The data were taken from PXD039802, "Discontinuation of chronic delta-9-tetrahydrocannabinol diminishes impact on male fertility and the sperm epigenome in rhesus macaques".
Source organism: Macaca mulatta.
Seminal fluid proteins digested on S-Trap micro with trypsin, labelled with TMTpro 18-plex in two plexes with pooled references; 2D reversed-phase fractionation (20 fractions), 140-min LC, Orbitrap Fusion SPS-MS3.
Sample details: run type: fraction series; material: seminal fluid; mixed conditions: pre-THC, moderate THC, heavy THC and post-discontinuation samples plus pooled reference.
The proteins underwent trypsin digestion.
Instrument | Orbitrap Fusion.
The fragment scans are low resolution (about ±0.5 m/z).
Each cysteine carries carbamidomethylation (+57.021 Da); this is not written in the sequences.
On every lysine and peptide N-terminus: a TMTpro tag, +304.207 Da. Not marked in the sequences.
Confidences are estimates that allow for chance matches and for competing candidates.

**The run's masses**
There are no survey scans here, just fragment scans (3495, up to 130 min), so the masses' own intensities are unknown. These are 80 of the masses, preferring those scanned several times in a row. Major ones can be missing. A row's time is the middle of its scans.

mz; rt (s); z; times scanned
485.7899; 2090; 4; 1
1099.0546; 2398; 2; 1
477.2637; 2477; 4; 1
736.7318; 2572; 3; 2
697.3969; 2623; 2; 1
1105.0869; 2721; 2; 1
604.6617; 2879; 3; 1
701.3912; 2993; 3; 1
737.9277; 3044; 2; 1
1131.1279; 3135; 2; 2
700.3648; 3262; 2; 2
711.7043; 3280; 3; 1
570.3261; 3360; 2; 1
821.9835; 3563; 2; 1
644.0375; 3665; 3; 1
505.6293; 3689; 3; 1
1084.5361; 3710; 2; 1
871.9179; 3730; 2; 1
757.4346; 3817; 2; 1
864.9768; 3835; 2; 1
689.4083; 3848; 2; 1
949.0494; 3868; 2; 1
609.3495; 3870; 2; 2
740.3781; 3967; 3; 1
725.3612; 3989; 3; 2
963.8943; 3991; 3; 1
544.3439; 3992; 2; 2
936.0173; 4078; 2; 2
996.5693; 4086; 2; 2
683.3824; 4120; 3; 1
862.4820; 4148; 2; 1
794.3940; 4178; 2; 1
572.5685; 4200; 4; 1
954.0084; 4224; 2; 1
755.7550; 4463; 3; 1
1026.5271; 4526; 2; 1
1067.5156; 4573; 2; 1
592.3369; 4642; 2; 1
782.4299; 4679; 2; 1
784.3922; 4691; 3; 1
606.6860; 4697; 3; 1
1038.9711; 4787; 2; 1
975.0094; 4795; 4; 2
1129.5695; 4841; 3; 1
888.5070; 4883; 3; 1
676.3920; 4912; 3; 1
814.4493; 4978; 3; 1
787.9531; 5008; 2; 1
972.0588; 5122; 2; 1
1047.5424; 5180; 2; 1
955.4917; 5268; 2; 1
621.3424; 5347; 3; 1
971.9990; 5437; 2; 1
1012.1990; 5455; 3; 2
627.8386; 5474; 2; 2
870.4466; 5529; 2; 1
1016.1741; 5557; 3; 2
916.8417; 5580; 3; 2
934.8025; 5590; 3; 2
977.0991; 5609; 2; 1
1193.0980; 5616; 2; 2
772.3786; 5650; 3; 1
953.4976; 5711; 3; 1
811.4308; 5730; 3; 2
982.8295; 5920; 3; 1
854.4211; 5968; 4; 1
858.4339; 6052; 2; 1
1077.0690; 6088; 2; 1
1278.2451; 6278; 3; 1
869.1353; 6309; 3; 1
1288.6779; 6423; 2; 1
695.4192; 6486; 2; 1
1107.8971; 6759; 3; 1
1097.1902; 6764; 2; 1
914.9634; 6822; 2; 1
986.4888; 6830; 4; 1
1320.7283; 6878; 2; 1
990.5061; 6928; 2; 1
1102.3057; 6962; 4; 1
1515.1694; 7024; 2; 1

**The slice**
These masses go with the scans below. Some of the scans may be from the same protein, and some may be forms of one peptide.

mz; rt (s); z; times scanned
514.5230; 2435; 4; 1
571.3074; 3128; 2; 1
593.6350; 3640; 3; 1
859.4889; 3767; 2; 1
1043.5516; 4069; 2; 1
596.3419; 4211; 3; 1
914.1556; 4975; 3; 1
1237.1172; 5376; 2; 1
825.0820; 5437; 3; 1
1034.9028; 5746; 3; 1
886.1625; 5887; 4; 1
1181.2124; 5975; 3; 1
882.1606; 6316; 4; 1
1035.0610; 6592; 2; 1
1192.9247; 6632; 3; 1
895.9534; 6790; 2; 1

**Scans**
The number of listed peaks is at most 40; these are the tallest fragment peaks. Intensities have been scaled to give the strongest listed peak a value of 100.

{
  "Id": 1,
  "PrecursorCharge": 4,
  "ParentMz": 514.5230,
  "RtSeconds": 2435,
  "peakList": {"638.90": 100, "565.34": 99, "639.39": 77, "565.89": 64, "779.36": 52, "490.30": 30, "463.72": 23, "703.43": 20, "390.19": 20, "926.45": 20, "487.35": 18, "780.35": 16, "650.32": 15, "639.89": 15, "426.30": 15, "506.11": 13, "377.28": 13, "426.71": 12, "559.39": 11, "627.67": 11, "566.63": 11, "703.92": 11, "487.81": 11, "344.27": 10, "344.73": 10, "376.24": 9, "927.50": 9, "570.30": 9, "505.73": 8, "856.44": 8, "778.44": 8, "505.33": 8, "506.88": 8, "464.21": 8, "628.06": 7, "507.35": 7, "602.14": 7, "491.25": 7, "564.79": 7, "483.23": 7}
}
Best hit: ANCEFVGGHKGDR
ID confidence: 99%
Explained peaks:
y9^2 or b9^2: 638.90
y8^2: 565.34
b4: 779.36
b2: 490.30
y10^2: 703.43
y4^2 or b4^2: 390.19
b5: 926.45
y6^2: 487.35
b4 13C: 780.35
b3: 650.32
b1: 376.24
b5 13C: 927.50
b8^2: 570.30
b2 13C: 491.25

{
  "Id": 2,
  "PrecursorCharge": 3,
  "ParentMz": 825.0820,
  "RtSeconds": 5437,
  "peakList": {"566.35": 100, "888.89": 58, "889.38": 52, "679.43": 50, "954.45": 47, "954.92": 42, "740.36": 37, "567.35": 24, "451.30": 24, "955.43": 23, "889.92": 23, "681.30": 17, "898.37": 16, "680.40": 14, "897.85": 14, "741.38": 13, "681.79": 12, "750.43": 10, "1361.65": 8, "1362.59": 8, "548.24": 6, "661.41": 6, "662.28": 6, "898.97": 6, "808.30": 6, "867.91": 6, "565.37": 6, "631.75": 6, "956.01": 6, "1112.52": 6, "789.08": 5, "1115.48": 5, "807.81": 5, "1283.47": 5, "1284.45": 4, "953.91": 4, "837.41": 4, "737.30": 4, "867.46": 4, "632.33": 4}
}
Best hit: ANSYPYDFVDCSAIDK
ID confidence: 99%
Explained peaks:
y2: 566.35
b13-H2O^2: 888.89
y3: 679.43
b14^2: 954.45
b4: 740.36
y2 13C: 567.35
y1: 451.30
b9^2: 681.30
b13^2: 898.37
y3 13C: 680.40
b4 13C: 741.38
y4: 750.43
b9: 1361.65
b9 13C: 1362.59
y3-H2O: 661.41
y12^2: 867.91
b8^2: 631.75
y7: 1112.52
b7: 1115.48
y10^2: 737.30

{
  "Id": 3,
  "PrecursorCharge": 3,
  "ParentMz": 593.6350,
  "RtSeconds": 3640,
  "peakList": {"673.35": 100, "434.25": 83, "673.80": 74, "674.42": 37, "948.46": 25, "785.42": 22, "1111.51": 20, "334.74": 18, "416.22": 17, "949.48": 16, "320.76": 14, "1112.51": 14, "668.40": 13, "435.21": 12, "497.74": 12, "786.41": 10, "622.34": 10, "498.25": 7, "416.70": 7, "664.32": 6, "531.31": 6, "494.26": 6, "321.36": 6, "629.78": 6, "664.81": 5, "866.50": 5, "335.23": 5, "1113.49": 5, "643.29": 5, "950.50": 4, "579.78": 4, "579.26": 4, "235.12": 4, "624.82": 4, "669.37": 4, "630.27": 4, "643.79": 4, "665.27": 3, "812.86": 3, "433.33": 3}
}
Best hit: EPHYYYQFTAR
ID confidence: 99%
Explained peaks:
y10^2: 673.35
b1: 434.25
y7: 948.46
y6: 785.42
y8: 1111.51
b3^2: 334.74
b4^2: 416.22
y7 13C: 949.48
y8 13C: 1112.51
b3: 668.40
b1 13C: 435.21
b5^2: 497.74
y6 13C: 786.41
y5: 622.34
y10-H2O^2: 664.32
b2: 531.31
y4: 494.26
b7^2: 643.29
b6^2: 579.26
y9^2: 624.82
b3 13C: 669.37

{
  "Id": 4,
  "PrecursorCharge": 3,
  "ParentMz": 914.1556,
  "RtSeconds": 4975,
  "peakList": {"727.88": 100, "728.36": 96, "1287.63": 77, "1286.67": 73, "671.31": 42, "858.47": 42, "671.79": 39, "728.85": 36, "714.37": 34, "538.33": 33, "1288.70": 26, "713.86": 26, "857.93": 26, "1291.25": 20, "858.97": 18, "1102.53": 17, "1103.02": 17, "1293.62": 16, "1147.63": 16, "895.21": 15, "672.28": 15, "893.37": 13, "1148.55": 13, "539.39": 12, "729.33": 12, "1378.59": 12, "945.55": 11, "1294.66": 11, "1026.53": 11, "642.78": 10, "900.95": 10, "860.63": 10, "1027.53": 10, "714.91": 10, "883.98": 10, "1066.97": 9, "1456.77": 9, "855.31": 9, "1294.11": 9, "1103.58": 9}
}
Best hit: AVNQEVSDHGLPYLPYDSK
ID confidence: 90%
Explained peaks:
b11^2: 727.88
y8: 1286.67
b10^2: 671.31
y2: 538.33
b13^2: 857.93
b17^2: 1102.53
b8: 1147.63
b8 13C: 1148.55
y2 13C: 539.39
b6: 945.55
y6: 1026.53
b9^2: 642.78
y10: 1456.77
y12^2: 855.31

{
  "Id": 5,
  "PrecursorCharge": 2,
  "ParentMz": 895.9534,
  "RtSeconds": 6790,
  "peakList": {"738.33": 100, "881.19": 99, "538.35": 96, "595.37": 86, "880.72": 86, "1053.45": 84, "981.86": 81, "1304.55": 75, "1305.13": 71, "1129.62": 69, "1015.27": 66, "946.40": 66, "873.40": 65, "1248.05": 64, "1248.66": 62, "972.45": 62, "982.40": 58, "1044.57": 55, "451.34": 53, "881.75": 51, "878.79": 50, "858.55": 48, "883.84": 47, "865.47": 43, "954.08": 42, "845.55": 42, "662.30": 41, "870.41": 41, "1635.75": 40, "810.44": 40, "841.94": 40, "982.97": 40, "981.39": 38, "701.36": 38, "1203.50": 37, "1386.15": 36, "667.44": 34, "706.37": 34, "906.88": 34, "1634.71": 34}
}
Best hit: LEDEFDMFALTR
ID confidence: 60%
Explained peaks:
y6: 738.33
b6: 1053.45
y9: 1129.62
b3: 662.30

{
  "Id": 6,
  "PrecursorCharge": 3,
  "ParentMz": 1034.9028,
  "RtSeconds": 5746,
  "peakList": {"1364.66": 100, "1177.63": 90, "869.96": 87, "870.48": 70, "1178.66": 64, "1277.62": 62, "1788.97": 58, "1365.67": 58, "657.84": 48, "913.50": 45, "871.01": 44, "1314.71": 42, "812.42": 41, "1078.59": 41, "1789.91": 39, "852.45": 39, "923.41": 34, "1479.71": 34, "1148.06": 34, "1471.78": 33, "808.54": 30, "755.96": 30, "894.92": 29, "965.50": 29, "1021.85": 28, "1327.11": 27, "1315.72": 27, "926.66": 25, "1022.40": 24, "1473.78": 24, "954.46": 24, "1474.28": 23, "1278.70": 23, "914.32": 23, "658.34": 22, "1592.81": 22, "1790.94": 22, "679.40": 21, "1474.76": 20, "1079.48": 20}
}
Best hit: AYSPELIVHPVLDSPSAVDEVEK
ID confidence: 99%
Explained peaks:
y10: 1364.66
b8: 1177.63
b13^2: 869.96
b8 13C: 1178.66
y9: 1277.62
y14: 1788.97
y10 13C: 1365.67
b9^2: 657.84
b14^2: 913.50
b9: 1314.71
b12^2: 812.42
b7: 1078.59
y14 13C: 1789.91
b5: 852.45
y5: 923.41
y11: 1479.71
b19^2: 1148.06
y4: 808.54
b11^2: 755.96
y14^2: 894.92
b6: 965.50
b22^2: 1327.11
b9 13C: 1315.72
y6: 1022.40
y15-H2O^2: 954.46
y9 13C: 1278.70
y12: 1592.81
y3: 679.40
b7 13C: 1079.48

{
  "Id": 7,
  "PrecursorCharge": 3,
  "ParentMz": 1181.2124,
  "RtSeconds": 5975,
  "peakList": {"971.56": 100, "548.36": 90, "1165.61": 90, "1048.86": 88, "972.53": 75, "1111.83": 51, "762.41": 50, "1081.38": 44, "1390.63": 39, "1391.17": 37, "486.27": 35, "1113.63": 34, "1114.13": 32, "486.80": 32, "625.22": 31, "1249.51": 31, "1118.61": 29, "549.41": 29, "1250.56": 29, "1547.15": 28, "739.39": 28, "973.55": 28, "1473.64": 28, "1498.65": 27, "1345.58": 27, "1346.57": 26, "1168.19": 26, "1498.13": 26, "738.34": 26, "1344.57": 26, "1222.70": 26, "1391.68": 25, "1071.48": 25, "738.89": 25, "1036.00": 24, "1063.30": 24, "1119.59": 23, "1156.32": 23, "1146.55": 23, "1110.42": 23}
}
Best hit: AQCDEYCIQGDNCFPIM[Oxidation]FPPNDPK selected as M+1
ID confidence: 30%
Alternative assignments: AQCDEYCIQ[Deamidated]GDNCFPIM[Oxidation]FPPNDPK, probability 25%; AQCDEYCIQGDNCFPIM[Oxidation]FPPN[Deamidated]DPK, probability 15%; AQCDEYCIQGDN[Deamidated]CFPIM[Oxidation]FPPNDPK, probability 15%
Explained peaks, assuming the first:
y6: 971.56
y2: 548.36
y6 13C: 972.53
b4-NH3: 762.41
b2-H2O or y6^2: 486.27
y7: 1118.61
y2 13C: 549.41
b8 13C: 1345.58
y10^2: 738.34
b8: 1344.57
b6: 1071.48
y7 13C: 1119.59
y17-H2O^2: 1146.55

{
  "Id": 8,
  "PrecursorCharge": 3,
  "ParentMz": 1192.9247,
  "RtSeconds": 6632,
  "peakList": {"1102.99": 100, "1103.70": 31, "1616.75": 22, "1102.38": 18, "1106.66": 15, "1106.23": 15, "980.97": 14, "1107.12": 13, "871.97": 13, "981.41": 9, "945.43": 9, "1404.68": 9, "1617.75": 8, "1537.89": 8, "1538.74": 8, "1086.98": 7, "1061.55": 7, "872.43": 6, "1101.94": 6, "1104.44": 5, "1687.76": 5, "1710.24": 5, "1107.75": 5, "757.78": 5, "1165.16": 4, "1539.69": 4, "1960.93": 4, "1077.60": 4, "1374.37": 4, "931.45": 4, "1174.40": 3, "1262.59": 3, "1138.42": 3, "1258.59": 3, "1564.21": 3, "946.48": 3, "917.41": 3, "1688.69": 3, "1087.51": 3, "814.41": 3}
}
Best hit: MQWGQIVDHDLDFAPDTELGSSEYSK
ID confidence: 90%
Explained peaks:
y12: 1616.75
b14^2: 980.97
b12^2: 871.97
b13^2: 945.43
y10: 1404.68
y12 13C: 1617.75
b16^2: 1086.98
y7: 1061.55
y13: 1687.76
b10^2: 757.78
b14: 1960.93
b22^2: 1374.37
y8: 1174.40
b8: 1262.59
b19^2: 1258.59
y13 13C: 1688.69
b11^2: 814.41

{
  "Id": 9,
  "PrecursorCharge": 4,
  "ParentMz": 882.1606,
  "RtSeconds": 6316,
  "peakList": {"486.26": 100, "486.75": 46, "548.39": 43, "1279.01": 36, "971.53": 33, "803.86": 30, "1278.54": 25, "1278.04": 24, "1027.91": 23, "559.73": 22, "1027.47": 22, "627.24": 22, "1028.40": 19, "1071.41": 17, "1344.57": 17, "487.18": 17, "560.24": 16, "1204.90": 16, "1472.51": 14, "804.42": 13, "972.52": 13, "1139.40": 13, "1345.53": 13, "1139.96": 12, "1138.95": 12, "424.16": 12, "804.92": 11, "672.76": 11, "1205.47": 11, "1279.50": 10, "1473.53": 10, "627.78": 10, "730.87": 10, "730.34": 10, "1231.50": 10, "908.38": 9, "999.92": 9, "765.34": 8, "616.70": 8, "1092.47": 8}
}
Best hit: AQCDEYCIQGDN[Deamidated]CFPIMFPPNDPK
ID confidence: 65%
Alternative assignments: AQCDEYCIQ[Deamidated]GDNCFPIMFPPNDPK, probability 10%
Explained peaks, assuming the first:
y6^2: 486.75
y2: 548.39
y6: 971.53
y11^2: 803.86
b18^2: 1278.04
y15^2: 1027.91
y7^2: 559.73
b6: 1071.41
b8: 1344.57
b17^2: 1204.90
b9: 1472.51
y6 13C: 972.52
b8 13C: 1345.53
b16^2: 1138.95
b9 13C: 1473.53
y10^2: 730.34
b7: 1231.50
b5: 908.38
b10^2: 765.34

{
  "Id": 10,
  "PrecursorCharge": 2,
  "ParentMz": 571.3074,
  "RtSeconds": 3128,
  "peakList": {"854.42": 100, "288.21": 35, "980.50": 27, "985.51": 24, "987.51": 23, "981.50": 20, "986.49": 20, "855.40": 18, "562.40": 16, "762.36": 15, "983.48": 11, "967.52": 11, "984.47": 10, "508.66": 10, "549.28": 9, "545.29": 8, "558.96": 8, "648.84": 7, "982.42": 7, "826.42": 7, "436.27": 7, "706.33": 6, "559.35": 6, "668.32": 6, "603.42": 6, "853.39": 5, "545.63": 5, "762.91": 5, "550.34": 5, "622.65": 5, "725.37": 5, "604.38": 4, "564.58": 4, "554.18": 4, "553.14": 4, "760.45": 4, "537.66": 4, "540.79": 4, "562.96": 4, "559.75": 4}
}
Best hit: MMTGELR
ID confidence: 90%
Explained peaks:
b5: 854.42
y2: 288.21
b5 13C: 855.40
precursor-H2O^2: 562.40
b6: 967.52
b2-H2O: 549.28
a5: 826.42
b1: 436.27
y6: 706.33
b3: 668.32
b4: 725.37

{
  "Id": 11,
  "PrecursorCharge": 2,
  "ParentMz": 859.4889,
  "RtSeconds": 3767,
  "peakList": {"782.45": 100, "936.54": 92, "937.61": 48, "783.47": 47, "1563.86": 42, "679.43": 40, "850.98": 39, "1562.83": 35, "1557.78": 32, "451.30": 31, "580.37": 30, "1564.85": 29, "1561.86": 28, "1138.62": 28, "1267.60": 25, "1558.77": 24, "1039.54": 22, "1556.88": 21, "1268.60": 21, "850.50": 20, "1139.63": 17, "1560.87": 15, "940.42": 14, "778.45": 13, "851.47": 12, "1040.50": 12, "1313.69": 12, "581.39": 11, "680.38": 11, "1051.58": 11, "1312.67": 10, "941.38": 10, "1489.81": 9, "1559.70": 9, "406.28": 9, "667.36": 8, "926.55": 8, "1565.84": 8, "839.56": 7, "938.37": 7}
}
Best hit: TFNDGTVVEK
ID confidence: 99%
Explained peaks:
b4: 782.45
y6: 936.54
y6 13C: 937.61
b4 13C: 783.47
y3: 679.43
y1: 451.30
y2: 580.37
b8: 1138.62
b9: 1267.60
b7: 1039.54
b9 13C: 1268.60
precursor-H2O^2: 850.50
b8 13C: 1139.63
b6: 940.42
y4: 778.45
b7 13C: 1040.50
y2 13C: 581.39
y3 13C: 680.38
y7: 1051.58
y9: 1312.67
b6 13C: 941.38
b1: 406.28
b3: 667.36
b5: 839.56

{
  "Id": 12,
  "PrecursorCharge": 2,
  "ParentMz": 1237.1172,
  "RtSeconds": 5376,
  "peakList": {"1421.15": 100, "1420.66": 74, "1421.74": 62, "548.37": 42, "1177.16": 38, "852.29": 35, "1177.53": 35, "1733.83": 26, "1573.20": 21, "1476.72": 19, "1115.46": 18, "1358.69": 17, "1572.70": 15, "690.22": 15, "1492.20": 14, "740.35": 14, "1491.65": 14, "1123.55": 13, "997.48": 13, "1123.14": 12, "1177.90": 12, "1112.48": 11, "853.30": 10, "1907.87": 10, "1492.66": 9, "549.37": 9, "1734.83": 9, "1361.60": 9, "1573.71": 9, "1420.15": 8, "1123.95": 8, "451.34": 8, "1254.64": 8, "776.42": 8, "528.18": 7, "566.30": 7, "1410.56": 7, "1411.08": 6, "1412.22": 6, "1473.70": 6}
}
Same neutral mass as scan 2, at another charge. The peaks in common include scan 2's b4, b7, b9, y1, y2 and y7.
Best hit: ANSYPYDFVDCSAIDK
ID confidence: 90%
Explained peaks:
y12: 1733.83
b10: 1476.72
b7: 1115.46
y9: 1358.69
b4: 740.35
y6: 997.48
y7: 1112.48
b14: 1907.87
y12 13C: 1734.83
b9: 1361.60
y1: 451.34
y2: 566.30
y10: 1473.70

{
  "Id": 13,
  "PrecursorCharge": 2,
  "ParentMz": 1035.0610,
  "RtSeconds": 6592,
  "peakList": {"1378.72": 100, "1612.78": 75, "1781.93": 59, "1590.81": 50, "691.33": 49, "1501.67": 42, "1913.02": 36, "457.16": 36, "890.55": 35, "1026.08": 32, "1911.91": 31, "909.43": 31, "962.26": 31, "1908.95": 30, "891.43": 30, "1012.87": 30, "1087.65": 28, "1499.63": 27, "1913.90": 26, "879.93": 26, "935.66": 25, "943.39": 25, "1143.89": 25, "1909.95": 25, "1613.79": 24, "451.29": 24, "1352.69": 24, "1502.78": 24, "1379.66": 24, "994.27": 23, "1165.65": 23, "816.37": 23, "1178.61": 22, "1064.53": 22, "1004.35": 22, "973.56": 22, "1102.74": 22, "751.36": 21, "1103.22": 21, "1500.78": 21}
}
Best hit: SSPDLTGVVTIYEDLR
ID confidence: 90%
Explained peaks:
y12: 1378.72
b14: 1781.93
y14: 1590.81
b4: 691.33
precursor-H2O^2: 1026.08
y7: 909.43
a2: 451.29
y12 13C: 1379.66

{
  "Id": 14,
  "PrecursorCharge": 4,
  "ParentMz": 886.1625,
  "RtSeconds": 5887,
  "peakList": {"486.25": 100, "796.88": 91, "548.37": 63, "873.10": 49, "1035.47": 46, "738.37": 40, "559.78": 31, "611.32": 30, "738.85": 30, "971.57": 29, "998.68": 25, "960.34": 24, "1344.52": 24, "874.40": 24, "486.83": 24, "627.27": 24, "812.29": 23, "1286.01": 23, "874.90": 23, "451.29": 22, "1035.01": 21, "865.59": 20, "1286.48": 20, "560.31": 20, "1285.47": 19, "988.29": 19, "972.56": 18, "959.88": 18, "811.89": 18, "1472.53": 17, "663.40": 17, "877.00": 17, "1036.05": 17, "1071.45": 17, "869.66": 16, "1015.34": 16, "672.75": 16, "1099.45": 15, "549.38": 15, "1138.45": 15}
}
Best hit: AQCDEYCIQGDNCFPIM[Oxidation]FPPNDPK selected as M+1
ID confidence: 85%
Explained peaks:
b2-H2O or y6^2: 486.25
y2: 548.37
y15^2: 1035.47
y10^2: 738.37
y7^2: 559.78
y6: 971.57
b13^2: 960.34
b8: 1344.52
y5: 874.40
b18^2: 1286.01
y1: 451.29
y6 13C: 972.56
y11^2: 811.89
b9: 1472.53
y3: 663.40
b6: 1071.45
b8^2: 672.75
y16^2: 1099.45
y2 13C: 549.38
b16^2: 1138.45

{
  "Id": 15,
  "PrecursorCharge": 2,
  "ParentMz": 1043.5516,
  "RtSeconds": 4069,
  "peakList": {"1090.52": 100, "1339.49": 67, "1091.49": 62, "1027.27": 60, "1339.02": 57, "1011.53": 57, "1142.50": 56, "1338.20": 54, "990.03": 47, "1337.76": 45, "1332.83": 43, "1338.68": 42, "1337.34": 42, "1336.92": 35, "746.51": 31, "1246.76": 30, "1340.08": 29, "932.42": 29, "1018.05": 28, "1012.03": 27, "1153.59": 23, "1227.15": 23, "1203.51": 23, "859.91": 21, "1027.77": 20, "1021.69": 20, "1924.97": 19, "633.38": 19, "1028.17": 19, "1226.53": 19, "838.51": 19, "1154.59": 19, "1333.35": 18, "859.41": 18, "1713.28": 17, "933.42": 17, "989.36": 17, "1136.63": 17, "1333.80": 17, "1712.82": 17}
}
Best hit: no reliable match

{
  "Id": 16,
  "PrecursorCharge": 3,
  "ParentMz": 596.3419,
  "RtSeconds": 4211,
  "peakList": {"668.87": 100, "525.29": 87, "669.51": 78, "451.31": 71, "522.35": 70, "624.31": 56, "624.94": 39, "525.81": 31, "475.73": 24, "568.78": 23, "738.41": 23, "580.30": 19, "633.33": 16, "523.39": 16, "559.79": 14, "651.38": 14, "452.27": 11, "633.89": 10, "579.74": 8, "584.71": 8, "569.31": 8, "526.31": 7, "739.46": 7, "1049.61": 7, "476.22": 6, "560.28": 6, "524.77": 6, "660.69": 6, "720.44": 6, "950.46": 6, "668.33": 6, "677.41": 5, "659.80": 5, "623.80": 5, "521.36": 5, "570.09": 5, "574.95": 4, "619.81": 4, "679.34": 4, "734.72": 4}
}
Best hit: TSAISDAVSQ[Deamidated]AK
ID confidence: 75%
Explained peaks:
b11^2: 668.87
b8^2: 525.29
y1: 451.31
y2: 522.35
b10-H2O^2: 624.31
b7^2: 475.73
b9^2: 568.78
y4: 738.41
b10^2 or y3-H2O: 633.33
y2 13C: 523.39
b9-H2O^2: 559.79
y3: 651.38
y1 13C: 452.27
y4 13C: 739.46
b8: 1049.61
y4-H2O: 720.44
b7: 950.46
b4: 677.41
b11-H2O^2: 659.80

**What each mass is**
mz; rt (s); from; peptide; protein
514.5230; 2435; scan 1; ANCEFVGGHKGDR; TCN2
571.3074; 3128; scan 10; MMTGELR; LPO
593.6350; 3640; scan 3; EPHYYYQFTAR; ZPBP
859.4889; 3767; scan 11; TFNDGTVVEK; CPVL
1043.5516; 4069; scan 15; unlabelled; -
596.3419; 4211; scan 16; TSAISDAVSQ[Deamidated]AK (uncertain); LPO, if the peptide is right
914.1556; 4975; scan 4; AVNQEVSDHGLPYLPYDSK; LPO
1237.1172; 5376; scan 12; ANSYPYDFVDCSAIDK; LPO
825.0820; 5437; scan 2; ANSYPYDFVDCSAIDK; LPO
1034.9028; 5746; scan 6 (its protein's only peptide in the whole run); AYSPELIVHPVLDSPSAVDEVEK; ATP-dependent NAD(P)H-hydrate dehydratase (G7NJM2) (rests on one peptide)
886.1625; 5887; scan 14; AQCDEYCIQGDNCFPIM[Oxidation]FPPNDPK selected as M+1; LPO
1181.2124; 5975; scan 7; AQCDEYCIQGDNCFPIM[Oxidation]FPPNDPK selected as M+1 (modification uncertain); LPO
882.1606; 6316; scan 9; AQCDEYCIQGDN[Deamidated]CFPIMFPPNDPK (uncertain); LPO, if the peptide is right
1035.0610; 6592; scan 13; SSPDLTGVVTIYEDLR; TOM1
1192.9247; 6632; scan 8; MQWGQIVDHDLDFAPDTELGSSEYSK; LPO
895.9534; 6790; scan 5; LEDEFDMFALTR (uncertain); TOM1, if the peptide is right

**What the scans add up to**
- Scans 2, 4, 7, 8, 10, 12 and 14: 5 peptides of Lactoperoxidase (LPO, F7BAC5). These scans cover residues 218-267, 331-349, 529-535 and 686-701 of its 712 residues. Scans 9 and 16 may belong here too.